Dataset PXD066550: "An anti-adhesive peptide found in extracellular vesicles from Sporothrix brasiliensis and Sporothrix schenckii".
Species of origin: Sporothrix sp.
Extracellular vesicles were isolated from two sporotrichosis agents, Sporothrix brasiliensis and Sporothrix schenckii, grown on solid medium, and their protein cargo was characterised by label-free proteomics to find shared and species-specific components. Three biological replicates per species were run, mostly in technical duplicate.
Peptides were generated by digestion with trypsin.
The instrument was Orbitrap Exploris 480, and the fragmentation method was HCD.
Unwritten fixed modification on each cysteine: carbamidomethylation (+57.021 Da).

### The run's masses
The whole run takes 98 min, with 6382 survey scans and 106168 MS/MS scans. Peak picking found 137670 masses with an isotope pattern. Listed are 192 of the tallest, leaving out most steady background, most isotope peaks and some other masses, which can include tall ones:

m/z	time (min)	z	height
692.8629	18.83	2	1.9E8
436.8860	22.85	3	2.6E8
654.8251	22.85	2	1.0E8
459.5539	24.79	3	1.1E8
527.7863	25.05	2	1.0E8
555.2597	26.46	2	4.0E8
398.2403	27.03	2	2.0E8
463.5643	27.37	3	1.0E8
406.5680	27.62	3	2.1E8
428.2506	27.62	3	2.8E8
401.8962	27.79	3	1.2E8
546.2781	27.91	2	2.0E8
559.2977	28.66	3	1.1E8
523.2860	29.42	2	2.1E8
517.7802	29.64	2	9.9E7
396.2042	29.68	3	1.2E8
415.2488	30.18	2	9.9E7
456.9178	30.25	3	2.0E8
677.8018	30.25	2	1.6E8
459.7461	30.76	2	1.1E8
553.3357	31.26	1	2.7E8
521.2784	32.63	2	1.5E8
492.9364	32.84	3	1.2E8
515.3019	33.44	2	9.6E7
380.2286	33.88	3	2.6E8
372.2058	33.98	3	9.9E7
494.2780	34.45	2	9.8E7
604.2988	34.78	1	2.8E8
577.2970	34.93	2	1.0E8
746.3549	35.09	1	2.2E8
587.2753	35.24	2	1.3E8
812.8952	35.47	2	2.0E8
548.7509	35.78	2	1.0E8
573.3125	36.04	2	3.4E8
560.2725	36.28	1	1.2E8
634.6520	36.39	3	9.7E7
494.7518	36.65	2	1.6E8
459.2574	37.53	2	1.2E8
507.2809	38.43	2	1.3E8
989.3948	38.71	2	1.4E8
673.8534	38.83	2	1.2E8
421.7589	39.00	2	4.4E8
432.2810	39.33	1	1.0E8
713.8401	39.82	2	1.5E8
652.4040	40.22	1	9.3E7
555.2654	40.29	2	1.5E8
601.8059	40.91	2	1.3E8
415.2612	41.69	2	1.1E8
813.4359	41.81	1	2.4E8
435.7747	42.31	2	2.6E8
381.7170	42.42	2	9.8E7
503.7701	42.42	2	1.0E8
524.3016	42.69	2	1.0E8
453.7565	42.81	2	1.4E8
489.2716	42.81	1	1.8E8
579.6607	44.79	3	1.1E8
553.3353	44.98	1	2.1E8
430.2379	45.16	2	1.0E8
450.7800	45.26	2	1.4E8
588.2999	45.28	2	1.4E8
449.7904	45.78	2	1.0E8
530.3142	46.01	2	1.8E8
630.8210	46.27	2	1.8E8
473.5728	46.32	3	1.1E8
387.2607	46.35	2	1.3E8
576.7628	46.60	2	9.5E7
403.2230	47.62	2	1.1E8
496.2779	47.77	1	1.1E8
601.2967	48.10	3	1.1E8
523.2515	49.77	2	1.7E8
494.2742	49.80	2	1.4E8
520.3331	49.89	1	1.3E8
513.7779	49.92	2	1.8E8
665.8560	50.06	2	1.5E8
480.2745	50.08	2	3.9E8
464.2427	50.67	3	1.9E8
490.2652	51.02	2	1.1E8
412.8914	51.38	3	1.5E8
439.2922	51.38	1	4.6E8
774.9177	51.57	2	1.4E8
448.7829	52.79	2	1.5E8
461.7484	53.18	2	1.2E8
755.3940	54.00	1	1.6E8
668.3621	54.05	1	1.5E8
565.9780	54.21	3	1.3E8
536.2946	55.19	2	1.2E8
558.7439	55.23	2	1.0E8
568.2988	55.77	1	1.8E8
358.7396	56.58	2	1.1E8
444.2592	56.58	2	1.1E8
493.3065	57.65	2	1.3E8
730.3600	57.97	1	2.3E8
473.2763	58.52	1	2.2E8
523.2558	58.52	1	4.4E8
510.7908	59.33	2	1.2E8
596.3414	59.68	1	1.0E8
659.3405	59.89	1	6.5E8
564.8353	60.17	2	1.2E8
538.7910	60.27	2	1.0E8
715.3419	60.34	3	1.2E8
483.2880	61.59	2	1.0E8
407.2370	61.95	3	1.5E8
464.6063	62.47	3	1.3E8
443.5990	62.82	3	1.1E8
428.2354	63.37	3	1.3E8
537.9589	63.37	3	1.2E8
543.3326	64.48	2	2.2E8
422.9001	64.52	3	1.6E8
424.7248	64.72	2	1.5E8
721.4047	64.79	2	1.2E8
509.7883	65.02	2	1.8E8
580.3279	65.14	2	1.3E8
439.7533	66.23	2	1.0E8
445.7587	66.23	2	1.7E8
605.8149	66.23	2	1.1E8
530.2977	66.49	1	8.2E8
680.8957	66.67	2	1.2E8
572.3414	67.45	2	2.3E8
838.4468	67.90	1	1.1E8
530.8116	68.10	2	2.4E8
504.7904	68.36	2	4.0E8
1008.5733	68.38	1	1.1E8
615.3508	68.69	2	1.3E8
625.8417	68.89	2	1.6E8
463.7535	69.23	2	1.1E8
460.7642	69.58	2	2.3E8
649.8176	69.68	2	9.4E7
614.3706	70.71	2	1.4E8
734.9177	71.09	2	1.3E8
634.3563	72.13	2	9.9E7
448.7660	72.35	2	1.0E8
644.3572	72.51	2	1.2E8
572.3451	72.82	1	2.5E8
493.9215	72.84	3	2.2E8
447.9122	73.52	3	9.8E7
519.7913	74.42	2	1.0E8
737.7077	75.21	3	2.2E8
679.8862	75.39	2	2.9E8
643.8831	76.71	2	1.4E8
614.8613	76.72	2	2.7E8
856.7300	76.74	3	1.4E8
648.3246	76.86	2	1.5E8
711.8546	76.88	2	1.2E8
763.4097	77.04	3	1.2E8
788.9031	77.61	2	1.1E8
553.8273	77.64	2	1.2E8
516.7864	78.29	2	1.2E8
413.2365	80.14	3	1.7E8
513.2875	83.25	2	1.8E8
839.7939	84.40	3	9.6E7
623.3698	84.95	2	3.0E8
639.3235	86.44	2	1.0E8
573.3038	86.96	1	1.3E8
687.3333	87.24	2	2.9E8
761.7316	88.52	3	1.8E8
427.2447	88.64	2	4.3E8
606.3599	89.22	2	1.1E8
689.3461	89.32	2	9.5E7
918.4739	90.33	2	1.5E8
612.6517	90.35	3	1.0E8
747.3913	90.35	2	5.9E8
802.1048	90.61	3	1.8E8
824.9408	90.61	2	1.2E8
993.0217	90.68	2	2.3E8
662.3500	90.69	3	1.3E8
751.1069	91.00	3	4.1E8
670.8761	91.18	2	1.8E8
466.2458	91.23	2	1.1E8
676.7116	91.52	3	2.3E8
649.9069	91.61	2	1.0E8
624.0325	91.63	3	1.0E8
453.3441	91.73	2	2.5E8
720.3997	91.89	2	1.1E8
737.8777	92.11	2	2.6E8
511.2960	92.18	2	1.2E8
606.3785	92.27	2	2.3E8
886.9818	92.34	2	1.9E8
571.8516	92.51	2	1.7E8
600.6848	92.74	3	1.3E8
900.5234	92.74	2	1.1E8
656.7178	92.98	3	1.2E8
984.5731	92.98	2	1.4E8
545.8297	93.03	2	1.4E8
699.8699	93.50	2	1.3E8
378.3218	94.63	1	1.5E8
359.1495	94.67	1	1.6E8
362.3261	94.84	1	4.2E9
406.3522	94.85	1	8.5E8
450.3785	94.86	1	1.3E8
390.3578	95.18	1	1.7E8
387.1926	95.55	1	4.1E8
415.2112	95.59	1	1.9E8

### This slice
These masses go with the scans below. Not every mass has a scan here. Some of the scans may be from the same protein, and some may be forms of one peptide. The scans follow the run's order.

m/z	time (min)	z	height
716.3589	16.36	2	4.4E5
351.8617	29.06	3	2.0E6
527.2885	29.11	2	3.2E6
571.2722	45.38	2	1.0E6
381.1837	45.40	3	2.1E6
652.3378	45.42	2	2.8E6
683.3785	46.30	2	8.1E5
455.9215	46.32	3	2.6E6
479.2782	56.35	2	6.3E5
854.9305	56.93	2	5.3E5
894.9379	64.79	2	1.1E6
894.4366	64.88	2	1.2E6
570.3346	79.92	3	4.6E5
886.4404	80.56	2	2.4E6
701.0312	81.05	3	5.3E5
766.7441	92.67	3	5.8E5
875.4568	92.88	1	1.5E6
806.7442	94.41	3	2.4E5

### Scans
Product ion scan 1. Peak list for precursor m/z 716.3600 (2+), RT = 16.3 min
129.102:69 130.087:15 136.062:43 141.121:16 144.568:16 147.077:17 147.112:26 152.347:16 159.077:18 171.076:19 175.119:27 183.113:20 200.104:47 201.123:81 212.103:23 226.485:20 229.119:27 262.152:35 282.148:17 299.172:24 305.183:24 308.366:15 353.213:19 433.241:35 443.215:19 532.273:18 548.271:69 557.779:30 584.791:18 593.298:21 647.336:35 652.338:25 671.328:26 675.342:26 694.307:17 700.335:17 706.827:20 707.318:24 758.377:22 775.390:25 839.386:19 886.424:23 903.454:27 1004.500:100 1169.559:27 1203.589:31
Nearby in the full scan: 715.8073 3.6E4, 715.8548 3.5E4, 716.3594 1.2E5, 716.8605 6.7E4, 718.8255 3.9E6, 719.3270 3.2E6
Peptide call: EVAQTQQVDQSAK (very strong, 99%)
Protein: Replication factor C (RF-C) subunit (RFC5, A0ABP0BDG1, Sporothrix eucalyptigena)
Fragment annotation: [(129.10, "y1-H2O"), (130.09, "y1-NH3"), (147.11, "y1"), (159.08, "int(SA)"), (200.10, "int(AQ)"), (201.12, "a2"), (229.12, "b2"), (282.15, "b3-H2O"), (299.17, "int(VAQ)"), (305.18, "y3"), (433.24, "y4"), (548.27, "y5"), (557.78, "y10-H2O^2+"), (593.30, "y11-H2O^2+"), (647.34, "y6"), (758.38, "y7-NH3"), (775.39, "y7"), (886.42, "y8-NH3"), (903.45, "y8"), (1004.50, "y9"), (1203.59, "y11")]

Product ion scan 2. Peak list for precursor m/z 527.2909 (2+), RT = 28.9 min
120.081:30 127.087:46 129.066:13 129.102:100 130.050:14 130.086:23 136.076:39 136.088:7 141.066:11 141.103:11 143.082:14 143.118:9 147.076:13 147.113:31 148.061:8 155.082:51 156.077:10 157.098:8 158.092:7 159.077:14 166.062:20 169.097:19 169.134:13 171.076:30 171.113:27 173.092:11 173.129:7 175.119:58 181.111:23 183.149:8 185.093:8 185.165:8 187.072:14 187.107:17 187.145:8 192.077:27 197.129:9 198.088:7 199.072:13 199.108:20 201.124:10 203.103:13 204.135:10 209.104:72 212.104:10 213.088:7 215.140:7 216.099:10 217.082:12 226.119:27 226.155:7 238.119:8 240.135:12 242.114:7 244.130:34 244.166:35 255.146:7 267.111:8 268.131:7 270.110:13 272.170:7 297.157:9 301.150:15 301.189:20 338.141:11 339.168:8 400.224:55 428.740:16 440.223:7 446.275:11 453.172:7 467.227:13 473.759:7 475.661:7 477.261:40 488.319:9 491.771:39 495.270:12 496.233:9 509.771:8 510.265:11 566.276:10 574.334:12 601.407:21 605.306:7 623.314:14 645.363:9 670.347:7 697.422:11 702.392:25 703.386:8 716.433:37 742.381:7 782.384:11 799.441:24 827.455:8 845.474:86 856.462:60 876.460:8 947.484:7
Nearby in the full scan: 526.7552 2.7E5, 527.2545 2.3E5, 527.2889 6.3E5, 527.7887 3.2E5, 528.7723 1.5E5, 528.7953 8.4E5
Peptide call: AHEDLIVTR (very strong, 99%)
Protein: Jun-like transcription factor (SRP40, A0ABP0AUZ7, Sporothrix eucalyptigena)
Fragment annotation: [(158.09, "y1-NH3"), (175.12, "y1"), (181.11, "a2"), (209.10, "b2"), (453.17, "b4"), (488.32, "y4"), (491.77, "y8^2+"), (601.41, "y5"), (716.43, "y6"), (845.47, "y7")]

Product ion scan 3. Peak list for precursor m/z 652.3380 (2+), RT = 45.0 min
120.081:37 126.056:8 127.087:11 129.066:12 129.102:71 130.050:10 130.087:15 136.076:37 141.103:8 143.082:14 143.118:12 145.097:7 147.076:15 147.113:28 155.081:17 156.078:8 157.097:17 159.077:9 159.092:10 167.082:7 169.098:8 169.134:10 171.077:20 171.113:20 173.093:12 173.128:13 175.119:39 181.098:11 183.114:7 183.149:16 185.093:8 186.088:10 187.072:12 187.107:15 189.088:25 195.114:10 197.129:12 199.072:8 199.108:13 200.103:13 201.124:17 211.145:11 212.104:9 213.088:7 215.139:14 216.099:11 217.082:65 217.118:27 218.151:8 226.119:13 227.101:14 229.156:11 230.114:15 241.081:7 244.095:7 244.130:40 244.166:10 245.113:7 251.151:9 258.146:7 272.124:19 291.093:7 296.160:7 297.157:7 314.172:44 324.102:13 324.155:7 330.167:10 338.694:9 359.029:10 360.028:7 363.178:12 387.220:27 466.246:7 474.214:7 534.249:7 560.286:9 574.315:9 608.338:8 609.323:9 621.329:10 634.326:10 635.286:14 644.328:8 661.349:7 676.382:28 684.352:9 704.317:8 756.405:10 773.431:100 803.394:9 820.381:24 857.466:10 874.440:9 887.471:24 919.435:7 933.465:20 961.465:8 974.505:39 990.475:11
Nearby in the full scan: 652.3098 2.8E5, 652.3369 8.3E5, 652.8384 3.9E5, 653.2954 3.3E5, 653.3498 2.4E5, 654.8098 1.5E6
Peptide call: SEISNPPIYGAR (very strong, 99%)
Protein: Aspartate aminotransferase (aat2, A0ABP0AVD1, Sporothrix eucalyptigena)
Fragment annotation: [(136.08, "imm(Y)"), (175.12, "y1"), (189.09, "a2"), (199.07, "b2-H2O"), (217.08, "b2"), (330.17, "b3"), (338.69, "y6^2+"), (387.22, "y7^2+"), (466.25, "y4"), (676.38, "y6"), (756.41, "y7-NH3"), (773.43, "y7"), (887.47, "y8"), (974.51, "y9")]

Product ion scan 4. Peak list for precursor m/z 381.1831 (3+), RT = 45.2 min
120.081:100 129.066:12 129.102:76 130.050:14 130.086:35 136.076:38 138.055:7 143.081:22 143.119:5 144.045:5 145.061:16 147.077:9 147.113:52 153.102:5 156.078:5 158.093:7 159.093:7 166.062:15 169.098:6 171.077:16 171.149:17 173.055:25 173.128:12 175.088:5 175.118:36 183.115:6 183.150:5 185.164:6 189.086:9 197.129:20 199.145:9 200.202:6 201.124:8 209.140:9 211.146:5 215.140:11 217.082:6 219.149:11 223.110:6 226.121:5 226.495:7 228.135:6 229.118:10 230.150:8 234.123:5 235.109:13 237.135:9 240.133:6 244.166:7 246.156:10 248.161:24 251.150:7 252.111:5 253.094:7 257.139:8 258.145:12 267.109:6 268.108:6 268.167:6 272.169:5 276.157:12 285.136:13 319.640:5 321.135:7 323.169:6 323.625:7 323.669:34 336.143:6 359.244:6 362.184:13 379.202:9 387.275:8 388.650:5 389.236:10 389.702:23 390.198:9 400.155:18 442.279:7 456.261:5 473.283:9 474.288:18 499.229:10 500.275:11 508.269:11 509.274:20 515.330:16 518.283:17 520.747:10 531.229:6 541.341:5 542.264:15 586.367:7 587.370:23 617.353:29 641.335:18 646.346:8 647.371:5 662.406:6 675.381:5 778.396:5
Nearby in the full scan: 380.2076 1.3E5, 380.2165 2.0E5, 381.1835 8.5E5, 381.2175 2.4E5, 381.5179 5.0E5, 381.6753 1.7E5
Peptide call: TDFHVYMTK (very strong, 99%)
Protein: Aspartate aminotransferase (aat2, A0ABP0AVD1, Sporothrix eucalyptigena)
Fragment annotation: [(120.08, "imm(F)"), (129.10, "y1-H2O"), (130.09, "y1-NH3"), (136.08, "imm(Y)"), (147.11, "y1"), (189.09, "a2"), (217.08, "b2"), (230.15, "y2-H2O"), (248.16, "y2"), (379.20, "y3"), (389.70, "y6^2+"), (499.23, "int(DFHV)"), (520.75, "y8^2+"), (542.26, "y4"), (641.34, "y5"), (778.40, "y6")]

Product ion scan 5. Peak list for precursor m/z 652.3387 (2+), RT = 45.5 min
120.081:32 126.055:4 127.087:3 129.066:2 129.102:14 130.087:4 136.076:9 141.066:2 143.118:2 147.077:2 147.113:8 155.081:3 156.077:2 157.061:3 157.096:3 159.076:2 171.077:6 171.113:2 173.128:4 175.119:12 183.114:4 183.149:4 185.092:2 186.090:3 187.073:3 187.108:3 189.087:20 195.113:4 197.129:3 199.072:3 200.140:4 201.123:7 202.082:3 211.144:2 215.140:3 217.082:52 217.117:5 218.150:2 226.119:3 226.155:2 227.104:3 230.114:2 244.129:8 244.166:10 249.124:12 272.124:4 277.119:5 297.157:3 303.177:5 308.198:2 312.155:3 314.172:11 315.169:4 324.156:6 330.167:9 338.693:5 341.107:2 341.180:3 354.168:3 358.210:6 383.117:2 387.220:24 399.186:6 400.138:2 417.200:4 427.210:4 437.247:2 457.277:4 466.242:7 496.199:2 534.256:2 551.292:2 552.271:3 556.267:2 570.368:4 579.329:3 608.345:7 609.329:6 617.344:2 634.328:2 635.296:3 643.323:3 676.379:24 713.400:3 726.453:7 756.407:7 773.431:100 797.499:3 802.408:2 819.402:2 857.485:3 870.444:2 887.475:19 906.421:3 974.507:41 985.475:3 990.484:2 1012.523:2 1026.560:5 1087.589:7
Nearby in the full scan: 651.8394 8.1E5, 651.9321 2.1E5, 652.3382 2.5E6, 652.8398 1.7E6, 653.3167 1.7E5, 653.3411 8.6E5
Same precursor as scan 3. Recurring here: that scan's y1, y4, y6, y6^2+, y7, y7^2+, y8 and y9.
Peptide call: SEISNPPIYGAR (very strong, 99%)
Protein: Aspartate aminotransferase (aat2, A0ABP0AVD1, Sporothrix eucalyptigena)
Fragment annotation: [(129.07, "int(GA)"), (136.08, "imm(Y)"), (173.13, "int(IS-CO)"), (175.12, "y1"), (183.11, "int(IS-H2O)"), (183.15, "int(PI-CO)"), (189.09, "a2"), (195.11, "int(PP)"), (199.07, "b2-H2O"), (201.12, "int(IS)"), (202.08, "int(SN)"), (211.14, "int(PI)"), (217.08, "b2"), (297.16, "int(ISN-H2O)"), (303.18, "y3"), (308.20, "int(PPI)"), (312.16, "b3-H2O"), (315.17, "int(ISN)"), (330.17, "b3"), (338.69, "y6^2+"), (387.22, "y7^2+"), (399.19, "b4-H2O"), (417.20, "b4"), (466.24, "y4"), (579.33, "y5"), (676.38, "y6"), (756.41, "y7-NH3"), (773.43, "y7"), (870.44, "y8-NH3"), (887.48, "y8"), (974.51, "y9"), (1087.59, "y10")]

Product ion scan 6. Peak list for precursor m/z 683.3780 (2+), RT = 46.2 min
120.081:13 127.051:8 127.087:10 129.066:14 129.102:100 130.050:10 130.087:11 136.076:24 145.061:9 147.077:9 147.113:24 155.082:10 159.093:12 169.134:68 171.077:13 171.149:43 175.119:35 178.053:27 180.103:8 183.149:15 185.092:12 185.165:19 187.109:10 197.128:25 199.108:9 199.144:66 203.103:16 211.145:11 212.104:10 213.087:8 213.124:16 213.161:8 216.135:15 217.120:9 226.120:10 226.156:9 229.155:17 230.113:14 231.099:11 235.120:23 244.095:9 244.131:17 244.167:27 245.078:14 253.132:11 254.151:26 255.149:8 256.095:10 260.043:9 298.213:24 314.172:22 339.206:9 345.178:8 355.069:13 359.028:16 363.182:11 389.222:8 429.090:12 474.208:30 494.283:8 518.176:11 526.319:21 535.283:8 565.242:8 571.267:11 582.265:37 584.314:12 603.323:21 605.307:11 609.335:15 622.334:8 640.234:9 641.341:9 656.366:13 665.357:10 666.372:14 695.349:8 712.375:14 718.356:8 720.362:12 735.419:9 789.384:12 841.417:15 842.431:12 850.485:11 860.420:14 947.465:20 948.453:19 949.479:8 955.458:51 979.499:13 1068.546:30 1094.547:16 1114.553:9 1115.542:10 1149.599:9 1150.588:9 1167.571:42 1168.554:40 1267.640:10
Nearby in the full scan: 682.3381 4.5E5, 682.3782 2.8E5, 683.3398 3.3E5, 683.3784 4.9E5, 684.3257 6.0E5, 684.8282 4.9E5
Peptide call: VVVINEADHLTR (very strong, 99%)
Protein: Replication factor C (RF-C) subunit (RFC5, A0ABP0BDG1, Sporothrix eucalyptigena)
Fragment annotation: [(171.15, "a2"), (175.12, "y1"), (199.14, "b2"), (298.21, "b3"), (584.31, "y10^2+"), (641.34, "y5"), (695.35, "y6-NH3"), (712.38, "y6"), (841.42, "y7"), (955.46, "y8"), (1068.55, "y9"), (1149.60, "y10-H2O"), (1150.59, "y10-NH3")]

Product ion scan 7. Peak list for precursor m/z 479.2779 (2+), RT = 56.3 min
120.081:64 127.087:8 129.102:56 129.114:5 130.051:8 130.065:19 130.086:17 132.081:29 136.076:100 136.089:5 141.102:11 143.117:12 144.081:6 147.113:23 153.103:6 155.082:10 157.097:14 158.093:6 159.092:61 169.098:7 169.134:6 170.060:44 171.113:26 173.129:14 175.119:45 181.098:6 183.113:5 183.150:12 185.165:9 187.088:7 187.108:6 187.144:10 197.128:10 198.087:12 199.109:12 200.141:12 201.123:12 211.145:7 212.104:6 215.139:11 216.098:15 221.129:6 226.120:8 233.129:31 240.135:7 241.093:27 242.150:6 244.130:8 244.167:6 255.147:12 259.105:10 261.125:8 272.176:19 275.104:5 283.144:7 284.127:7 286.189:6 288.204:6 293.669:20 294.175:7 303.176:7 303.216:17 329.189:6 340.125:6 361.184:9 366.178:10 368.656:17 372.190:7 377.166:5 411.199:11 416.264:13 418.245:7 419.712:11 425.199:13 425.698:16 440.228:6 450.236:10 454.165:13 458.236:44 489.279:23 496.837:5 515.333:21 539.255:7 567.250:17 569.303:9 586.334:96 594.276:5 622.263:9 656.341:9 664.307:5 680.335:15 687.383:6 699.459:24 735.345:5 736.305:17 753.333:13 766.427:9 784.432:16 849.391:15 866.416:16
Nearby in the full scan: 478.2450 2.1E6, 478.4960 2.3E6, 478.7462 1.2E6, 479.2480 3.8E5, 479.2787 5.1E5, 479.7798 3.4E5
Peptide call: (carb)-SQLAVLQR (weak, 40%)
Protein: Aspartate aminotransferase (aat2, A0ABP0AVD1, Sporothrix eucalyptigena), if the peptide is right
Fragment annotation: [(129.11, "imm(R)"), (158.09, "y1-NH3"), (175.12, "y1"), (241.09, "b2-H2O"), (259.11, "b2"), (303.18, "y2"), (372.19, "b3"), (416.26, "y3"), (515.33, "y4"), (699.46, "y6")]

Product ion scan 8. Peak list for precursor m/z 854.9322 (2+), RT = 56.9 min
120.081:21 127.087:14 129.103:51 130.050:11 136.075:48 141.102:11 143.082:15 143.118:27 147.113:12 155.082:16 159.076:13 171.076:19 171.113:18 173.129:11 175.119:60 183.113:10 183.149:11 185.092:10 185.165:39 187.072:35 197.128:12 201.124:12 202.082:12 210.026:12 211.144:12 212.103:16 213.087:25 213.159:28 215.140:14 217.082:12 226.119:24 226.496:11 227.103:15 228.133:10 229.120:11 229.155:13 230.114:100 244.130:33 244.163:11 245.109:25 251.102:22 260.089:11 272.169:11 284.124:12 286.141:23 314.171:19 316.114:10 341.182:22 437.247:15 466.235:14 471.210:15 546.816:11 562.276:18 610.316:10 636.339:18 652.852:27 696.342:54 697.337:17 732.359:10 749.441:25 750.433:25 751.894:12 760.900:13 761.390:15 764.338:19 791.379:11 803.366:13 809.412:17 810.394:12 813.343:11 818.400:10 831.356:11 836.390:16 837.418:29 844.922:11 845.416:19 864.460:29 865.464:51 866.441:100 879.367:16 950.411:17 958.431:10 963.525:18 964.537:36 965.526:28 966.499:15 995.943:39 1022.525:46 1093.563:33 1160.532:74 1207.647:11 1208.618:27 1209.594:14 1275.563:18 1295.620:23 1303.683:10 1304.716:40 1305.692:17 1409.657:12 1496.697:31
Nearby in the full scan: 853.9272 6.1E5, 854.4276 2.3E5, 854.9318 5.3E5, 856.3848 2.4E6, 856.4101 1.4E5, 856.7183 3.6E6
Peptide call: ADESPDKVDLGIGAYR as its M+3 isotope (strong, 85%)
Protein: Aspartate aminotransferase (aat2, A0ABP0AVD1, Sporothrix eucalyptigena)
Fragment annotation: [(136.08, "imm(Y)"), (159.08, "a2"), (175.12, "y1"), (187.07, "b2"), (316.11, "b3"), (466.24, "y4"), (636.34, "y6"), (749.44, "y7"), (844.92, "precursor-NH3^2+"), (845.42, "precursor-NH3^2+ isotope"), (864.46, "y8"), (865.46, "y8 isotope"), (963.53, "y9"), (964.54, "y9 isotope")]

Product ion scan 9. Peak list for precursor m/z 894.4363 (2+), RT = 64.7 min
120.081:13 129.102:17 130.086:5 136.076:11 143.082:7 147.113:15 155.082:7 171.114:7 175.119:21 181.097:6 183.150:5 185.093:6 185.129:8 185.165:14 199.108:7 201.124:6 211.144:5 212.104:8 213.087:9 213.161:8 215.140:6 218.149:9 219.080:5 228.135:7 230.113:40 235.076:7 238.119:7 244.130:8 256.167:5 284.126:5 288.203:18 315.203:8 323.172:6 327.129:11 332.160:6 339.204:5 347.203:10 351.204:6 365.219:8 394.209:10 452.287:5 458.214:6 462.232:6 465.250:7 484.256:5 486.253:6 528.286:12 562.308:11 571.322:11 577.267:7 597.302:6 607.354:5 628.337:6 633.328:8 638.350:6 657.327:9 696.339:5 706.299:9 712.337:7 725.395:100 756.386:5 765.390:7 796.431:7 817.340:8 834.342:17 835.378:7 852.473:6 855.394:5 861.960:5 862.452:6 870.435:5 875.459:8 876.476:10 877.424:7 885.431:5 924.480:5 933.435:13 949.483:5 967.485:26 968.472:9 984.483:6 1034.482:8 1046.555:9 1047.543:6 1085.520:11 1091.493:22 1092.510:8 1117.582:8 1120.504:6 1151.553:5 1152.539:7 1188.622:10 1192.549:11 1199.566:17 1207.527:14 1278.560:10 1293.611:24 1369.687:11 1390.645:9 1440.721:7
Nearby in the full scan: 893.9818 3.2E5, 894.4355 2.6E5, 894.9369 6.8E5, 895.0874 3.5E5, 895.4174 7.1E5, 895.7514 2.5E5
Peptide call: ISM(ox)AGLNTNNIDYFAK (very strong, 99%)
Protein: Aspartate aminotransferase (aat2, A0ABP0AVD1, Sporothrix eucalyptigena)
Fragment annotation: [(120.08, "imm(F)"), (129.10, "y1-H2O"), (130.09, "y1-NH3"), (136.08, "imm(Y)"), (147.11, "y1"), (201.12, "b2"), (218.15, "y2"), (365.22, "y3"), (458.21, "b5-H2O"), (528.29, "y4"), (712.34, "y13-NH3^2+"), (756.39, "y6"), (870.44, "y7"), (885.43, "precursor-H2O^2+"), (984.48, "y8"), (1085.52, "y9"), (1199.57, "y10"), (1369.69, "y12"), (1440.72, "y13")]

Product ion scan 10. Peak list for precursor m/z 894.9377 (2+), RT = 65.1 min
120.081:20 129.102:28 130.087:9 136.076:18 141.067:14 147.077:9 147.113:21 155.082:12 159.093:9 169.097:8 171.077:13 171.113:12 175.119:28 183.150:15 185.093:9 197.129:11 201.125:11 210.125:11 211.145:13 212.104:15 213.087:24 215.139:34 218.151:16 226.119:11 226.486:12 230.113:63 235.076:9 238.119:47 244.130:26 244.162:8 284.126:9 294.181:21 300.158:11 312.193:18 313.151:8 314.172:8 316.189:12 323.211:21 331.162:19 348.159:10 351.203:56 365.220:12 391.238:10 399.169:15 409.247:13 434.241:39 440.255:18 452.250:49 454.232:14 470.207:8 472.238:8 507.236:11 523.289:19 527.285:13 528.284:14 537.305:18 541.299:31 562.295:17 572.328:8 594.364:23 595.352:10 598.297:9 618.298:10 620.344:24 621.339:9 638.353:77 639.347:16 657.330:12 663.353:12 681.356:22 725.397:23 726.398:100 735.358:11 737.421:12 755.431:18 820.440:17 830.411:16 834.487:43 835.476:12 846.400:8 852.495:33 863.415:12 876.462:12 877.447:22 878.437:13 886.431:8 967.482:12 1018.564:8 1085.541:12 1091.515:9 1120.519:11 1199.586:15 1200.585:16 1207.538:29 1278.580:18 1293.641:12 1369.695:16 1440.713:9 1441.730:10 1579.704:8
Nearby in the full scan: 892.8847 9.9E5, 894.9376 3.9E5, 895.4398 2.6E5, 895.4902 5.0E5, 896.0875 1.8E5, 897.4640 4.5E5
Peptide call: ISM(ox)AGLNTNNIDYFAK as its M+1 isotope (strong, 90%)
Protein: Aspartate aminotransferase (aat2, A0ABP0AVD1, Sporothrix eucalyptigena)
Fragment annotation: [(120.08, "imm(F)"), (129.10, "y1-H2O"), (130.09, "y1-NH3"), (136.08, "imm(Y)"), (147.11, "y1"), (201.13, "b2"), (218.15, "y2"), (348.16, "b3"), (365.22, "y3"), (528.28, "y4"), (639.35, "b7-CH4SO"), (1085.54, "y9"), (1199.59, "y10"), (1200.59, "y10 isotope"), (1369.70, "y12"), (1440.71, "y13")]

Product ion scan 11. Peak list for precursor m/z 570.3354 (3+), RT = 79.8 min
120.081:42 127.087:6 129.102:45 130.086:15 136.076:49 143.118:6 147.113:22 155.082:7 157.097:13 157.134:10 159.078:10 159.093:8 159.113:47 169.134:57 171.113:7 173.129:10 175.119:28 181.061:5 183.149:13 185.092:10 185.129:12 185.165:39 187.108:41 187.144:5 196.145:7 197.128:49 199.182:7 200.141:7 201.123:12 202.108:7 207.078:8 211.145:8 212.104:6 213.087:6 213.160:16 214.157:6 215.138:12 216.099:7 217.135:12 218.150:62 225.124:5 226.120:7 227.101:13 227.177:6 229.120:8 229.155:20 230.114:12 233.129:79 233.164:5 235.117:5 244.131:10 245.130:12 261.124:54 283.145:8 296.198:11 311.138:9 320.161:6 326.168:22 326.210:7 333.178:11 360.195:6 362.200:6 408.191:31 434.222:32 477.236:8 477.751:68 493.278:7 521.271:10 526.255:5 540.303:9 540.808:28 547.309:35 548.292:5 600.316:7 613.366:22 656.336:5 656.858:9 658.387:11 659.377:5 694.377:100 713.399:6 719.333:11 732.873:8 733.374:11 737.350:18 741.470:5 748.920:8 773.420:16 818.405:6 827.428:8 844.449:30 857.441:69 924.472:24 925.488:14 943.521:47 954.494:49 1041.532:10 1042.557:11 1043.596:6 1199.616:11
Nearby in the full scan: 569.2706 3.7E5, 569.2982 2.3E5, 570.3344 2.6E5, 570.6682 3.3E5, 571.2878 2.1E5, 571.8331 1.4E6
Peptide call: LVALIDDDLKPEVIR (strong, 90%)
Protein: a variant or close relative of Replication factor C (RF-C) subunit (RFC5, A0ABP0BDG1, Sporothrix eucalyptigena)
Fragment annotation: [(175.12, "y1"), (185.17, "a2"), (213.16, "b2"), (540.30, "b10-NH3^2+"), (600.32, "y10^2+"), (613.37, "y5"), (656.86, "y11^2+"), (713.40, "y12^2+"), (741.47, "y6"), (748.92, "y13^2+"), (1199.62, "y10")]

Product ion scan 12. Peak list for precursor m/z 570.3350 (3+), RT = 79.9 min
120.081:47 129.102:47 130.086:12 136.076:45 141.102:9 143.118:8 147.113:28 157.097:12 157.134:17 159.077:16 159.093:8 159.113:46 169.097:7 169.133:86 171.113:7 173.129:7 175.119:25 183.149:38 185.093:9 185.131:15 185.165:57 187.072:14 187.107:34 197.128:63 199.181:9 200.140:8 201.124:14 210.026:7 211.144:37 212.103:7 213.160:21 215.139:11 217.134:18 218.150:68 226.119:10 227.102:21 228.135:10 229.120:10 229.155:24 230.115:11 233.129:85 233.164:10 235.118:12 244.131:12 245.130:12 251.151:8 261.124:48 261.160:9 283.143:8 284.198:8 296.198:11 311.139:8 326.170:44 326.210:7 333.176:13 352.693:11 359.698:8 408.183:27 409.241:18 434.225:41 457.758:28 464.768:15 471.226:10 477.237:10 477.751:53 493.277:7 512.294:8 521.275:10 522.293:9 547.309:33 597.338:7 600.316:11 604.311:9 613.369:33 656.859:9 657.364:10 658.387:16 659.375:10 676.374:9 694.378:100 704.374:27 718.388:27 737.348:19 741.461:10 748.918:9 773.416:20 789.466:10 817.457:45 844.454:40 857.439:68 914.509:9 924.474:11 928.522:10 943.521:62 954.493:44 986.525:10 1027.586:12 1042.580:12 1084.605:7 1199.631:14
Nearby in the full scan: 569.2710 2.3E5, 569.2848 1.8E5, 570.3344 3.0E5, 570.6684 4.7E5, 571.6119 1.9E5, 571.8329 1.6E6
The same precursor as scan 11 and at about the same time. Shared peaks include that scan's b2, y1, y5, y6, y10, y10^2+, y11^2+ and y13^2+.
Peptide call: LVALIDDDLKPEVIR (strong, 90%)
Protein: a variant or close relative of Replication factor C (RF-C) subunit (RFC5, A0ABP0BDG1, Sporothrix eucalyptigena)
Fragment annotation: [(175.12, "y1"), (185.17, "a2"), (213.16, "b2"), (284.20, "b3"), (597.34, "b11^2+"), (600.32, "y10^2+"), (613.37, "y5"), (656.86, "y11^2+"), (657.36, "y11^2+ isotope"), (741.46, "y6"), (748.92, "y13^2+"), (1084.61, "y9"), (1199.63, "y10")]

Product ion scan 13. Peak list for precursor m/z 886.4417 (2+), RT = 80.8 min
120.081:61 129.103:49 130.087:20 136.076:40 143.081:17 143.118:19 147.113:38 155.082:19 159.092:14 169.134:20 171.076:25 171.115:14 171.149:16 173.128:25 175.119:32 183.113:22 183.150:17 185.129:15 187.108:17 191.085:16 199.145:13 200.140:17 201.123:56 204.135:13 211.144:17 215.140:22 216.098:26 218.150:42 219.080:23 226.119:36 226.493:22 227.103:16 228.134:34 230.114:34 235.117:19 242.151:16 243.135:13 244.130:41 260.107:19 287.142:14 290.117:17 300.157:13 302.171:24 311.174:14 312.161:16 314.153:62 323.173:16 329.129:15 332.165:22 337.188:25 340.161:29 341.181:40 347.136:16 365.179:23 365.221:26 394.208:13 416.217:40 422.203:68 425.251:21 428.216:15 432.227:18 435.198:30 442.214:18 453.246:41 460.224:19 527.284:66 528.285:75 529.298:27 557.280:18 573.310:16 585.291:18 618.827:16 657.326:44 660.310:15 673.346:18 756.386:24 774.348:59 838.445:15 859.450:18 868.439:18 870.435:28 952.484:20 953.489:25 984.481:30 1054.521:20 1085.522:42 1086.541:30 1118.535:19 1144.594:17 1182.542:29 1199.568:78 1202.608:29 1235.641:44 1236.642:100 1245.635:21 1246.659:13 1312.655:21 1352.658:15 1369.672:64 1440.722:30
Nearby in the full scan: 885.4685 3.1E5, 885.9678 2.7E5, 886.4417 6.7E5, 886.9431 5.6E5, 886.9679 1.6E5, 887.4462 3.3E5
Relative to scan 9, this peptide measures about 15.99 Da lighter. The peaks in common include that scan's y4, y6, y7, y8, y9, y10, y12 and y13.
Peptide call: ISMAGLNTNNIDYFAK (very strong, 99%)
Protein: Aspartate aminotransferase (aat2, A0ABP0AVD1, Sporothrix eucalyptigena)
Fragment annotation: [(120.08, "imm(F)"), (129.10, "y1-H2O"), (130.09, "y1-NH3"), (136.08, "imm(Y)"), (147.11, "y1"), (173.13, "a2"), (183.11, "b2-H2O"), (200.14, "y2-H2O"), (201.12, "b2"), (218.15, "y2"), (242.15, "int(AGL)"), (260.11, "int(MAG)"), (290.12, "int(SMA)"), (314.15, "b3-H2O"), (332.17, "b3"), (347.14, "int(SMAG)"), (365.22, "y3"), (432.23, "a5"), (442.21, "b5-H2O"), (460.22, "b5"), (528.29, "y4"), (573.31, "b6"), (756.39, "y6"), (870.44, "y7"), (984.48, "y8"), (1085.52, "y9"), (1182.54, "y10-NH3"), (1199.57, "y10"), (1312.66, "y11"), (1352.66, "y12-NH3"), (1369.67, "y12"), (1440.72, "y13")]

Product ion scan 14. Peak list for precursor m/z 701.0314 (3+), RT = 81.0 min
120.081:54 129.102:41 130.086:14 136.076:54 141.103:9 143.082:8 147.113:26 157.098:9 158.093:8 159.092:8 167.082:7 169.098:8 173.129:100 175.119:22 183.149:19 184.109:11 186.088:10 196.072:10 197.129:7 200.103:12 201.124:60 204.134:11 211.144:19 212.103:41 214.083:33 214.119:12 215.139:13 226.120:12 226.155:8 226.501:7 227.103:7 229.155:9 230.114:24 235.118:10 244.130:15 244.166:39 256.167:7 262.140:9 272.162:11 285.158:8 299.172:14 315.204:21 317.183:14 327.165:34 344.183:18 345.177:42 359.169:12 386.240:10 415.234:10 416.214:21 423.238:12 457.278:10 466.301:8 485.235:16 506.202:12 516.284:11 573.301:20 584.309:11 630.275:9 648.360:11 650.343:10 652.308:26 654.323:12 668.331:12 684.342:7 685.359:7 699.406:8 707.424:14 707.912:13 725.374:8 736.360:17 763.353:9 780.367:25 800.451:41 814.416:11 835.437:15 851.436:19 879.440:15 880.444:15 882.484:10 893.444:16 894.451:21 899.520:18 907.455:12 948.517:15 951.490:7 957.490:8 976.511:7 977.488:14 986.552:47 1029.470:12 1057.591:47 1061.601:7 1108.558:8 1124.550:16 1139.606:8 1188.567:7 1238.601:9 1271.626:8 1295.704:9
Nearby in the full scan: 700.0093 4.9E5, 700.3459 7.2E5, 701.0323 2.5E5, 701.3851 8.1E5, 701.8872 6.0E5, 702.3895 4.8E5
Peptide call: SLAQSGDFPHLLVYGPSGAGK (very strong, 99%)
Protein: Replication factor C (RF-C) subunit (RFC5, A0ABP0BDG1, Sporothrix eucalyptigena)
Fragment annotation: [(120.08, "imm(F)"), (129.10, "y1-H2O"), (130.09, "y1-NH3"), (136.08, "imm(Y)"), (147.11, "y1"), (173.13, "a2"), (186.09, "int(GAG)"), (201.12, "b2"), (204.13, "y2"), (244.17, "a3"), (272.16, "b3"), (516.28, "y6"), (573.30, "y7"), (648.36, "y13^2+"), (736.36, "y8"), (835.44, "y9"), (851.44, "y17^2+"), (948.52, "y10"), (1061.60, "y11"), (1295.70, "y13")]

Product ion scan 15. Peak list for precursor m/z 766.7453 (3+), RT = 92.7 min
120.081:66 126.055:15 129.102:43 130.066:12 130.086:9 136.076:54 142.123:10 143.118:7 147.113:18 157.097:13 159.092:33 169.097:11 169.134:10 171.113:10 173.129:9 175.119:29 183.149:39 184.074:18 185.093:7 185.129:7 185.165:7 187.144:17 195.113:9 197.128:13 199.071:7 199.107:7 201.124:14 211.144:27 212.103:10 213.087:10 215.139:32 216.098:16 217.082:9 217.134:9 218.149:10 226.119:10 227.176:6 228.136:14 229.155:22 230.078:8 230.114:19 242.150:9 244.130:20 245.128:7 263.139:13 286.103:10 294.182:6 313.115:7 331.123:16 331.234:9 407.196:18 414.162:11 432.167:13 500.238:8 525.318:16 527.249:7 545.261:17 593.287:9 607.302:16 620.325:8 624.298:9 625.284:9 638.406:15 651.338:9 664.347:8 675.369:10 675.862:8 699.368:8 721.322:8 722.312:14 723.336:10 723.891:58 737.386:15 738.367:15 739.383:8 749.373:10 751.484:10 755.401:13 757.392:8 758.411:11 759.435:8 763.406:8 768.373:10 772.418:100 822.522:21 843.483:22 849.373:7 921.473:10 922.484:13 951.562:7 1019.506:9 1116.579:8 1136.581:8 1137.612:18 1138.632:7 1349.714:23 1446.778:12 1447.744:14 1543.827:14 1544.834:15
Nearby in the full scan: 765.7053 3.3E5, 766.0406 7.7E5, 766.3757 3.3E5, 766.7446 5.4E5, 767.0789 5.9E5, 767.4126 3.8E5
Peptide call: ITDNTPIPPPDWEALIGHIAK (very strong, 99%)
Protein: Replication factor C (RF-C) subunit (RFC5, A0ABP0BDG1, Sporothrix eucalyptigena)
Fragment annotation: [(129.10, "y1-H2O"), (130.09, "y1-NH3"), (147.11, "y1"), (159.09, "imm(W)"), (187.14, "a2"), (197.13, "b2-H2O"), (201.12, "y2-NH3"), (215.14, "b2"), (218.15, "y2"), (313.12, "int(TDN-H2O)"), (331.12, "int(TDN)"), (331.23, "y3"), (407.20, "int(PPPD)"), (525.32, "y5"), (527.25, "b5-H2O"), (545.26, "b5"), (624.30, "b6-H2O"), (625.28, "b6-NH3"), (638.41, "y6"), (675.37, "y12^2+"), (722.31, "int(PPPDWE)"), (723.89, "y13^2+"), (737.39, "b7-H2O"), (738.37, "b7-NH3"), (751.48, "y7"), (755.40, "b7"), (763.41, "y14-H2O^2+"), (772.42, "y14^2+"), (822.52, "y8"), (951.56, "y9"), (1349.71, "y12"), (1446.78, "y13"), (1543.83, "y14"), (1544.83, "y14 isotope")]

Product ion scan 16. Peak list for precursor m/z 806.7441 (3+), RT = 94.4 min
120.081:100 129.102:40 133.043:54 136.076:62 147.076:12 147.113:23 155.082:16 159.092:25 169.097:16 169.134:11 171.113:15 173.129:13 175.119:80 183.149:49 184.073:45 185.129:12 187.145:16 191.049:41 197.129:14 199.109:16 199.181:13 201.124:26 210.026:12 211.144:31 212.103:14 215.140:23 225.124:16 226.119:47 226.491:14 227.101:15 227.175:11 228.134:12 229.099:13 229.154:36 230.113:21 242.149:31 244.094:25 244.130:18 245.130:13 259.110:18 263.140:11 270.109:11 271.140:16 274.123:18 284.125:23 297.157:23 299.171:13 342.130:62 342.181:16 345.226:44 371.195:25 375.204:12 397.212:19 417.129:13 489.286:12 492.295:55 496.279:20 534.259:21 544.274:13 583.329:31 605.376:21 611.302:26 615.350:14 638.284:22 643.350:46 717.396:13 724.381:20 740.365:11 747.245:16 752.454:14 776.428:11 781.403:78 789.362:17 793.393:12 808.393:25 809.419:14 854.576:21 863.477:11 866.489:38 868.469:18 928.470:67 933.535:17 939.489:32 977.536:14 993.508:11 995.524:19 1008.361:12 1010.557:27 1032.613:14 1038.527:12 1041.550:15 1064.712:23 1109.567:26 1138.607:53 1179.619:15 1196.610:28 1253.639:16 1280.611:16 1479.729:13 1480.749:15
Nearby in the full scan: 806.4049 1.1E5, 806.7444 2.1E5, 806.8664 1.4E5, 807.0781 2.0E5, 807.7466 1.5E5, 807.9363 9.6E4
Peptide call: FPAEVVPQAPEDPLFGLMAAYR (very strong, 99%)
Protein: Aspartate aminotransferase (aat2, A0ABP0AVD1, Sporothrix eucalyptigena)
Fragment annotation: [(120.08, "imm(F)"), (136.08, "imm(Y)"), (175.12, "y1"), (245.13, "b2"), (274.12, "int(MAA)"), (297.16, "int(PQA)"), (342.13, "int(PED)"), (496.28, "int(PAEVV)"), (544.27, "b5"), (611.30, "y5"), (615.35, "a6"), (643.35, "b6"), (724.38, "y6"), (740.37, "y13^2+"), (781.40, "y7"), (868.47, "b8"), (928.47, "y8"), (939.49, "b9"), (1041.55, "y9"), (1138.61, "y10"), (1253.64, "y11"), (1280.61, "b12"), (1479.73, "y13")]

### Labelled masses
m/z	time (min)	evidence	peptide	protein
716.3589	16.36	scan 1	EVAQTQQVDQSAK	RFC5
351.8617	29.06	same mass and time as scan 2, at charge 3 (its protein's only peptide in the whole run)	AHEDLIVTR	SRP40 (rests on one peptide)
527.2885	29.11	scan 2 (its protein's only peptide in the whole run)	AHEDLIVTR	SRP40 (rests on one peptide)
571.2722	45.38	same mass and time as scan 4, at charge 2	TDFHVYMTK	aat2
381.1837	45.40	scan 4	TDFHVYMTK	aat2
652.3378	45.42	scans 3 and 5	SEISNPPIYGAR	aat2
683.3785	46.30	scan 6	VVVINEADHLTR	RFC5
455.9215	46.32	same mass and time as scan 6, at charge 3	VVVINEADHLTR	RFC5
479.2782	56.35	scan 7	(carb)-SQLAVLQR (only a guess)	aat2, if the peptide is right
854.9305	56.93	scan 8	ADESPDKVDLGIGAYR as its M+3 isotope	aat2
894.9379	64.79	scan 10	ISM(ox)AGLNTNNIDYFAK as its M+1 isotope	aat2
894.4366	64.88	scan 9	ISM(ox)AGLNTNNIDYFAK	aat2
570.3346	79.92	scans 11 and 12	LVALIDDDLKPEVIR	a variant or close relative of RFC5
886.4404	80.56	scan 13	ISMAGLNTNNIDYFAK	aat2
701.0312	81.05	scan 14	SLAQSGDFPHLLVYGPSGAGK	RFC5
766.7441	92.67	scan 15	ITDNTPIPPPDWEALIGHIAK	RFC5
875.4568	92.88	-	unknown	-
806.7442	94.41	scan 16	FPAEVVPQAPEDPLFGLMAAYR	aat2

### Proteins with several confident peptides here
- Scans 1, 6, 11, 12, 14 and 15: 5 peptides of Replication factor C (RF-C) subunit (RFC5, A0ABP0BDG1, Sporothrix eucalyptigena) or of its close relatives.
- Scans 3, 4, 5, 8, 9, 10, 13 and 16: 5 peptides of Aspartate aminotransferase (aat2, A0ABP0AVD1, Sporothrix eucalyptigena). These scans cover residues 11-48, 306-317, 388-396 and 400-415 of its 425 residues. Scan 7 may belong here too.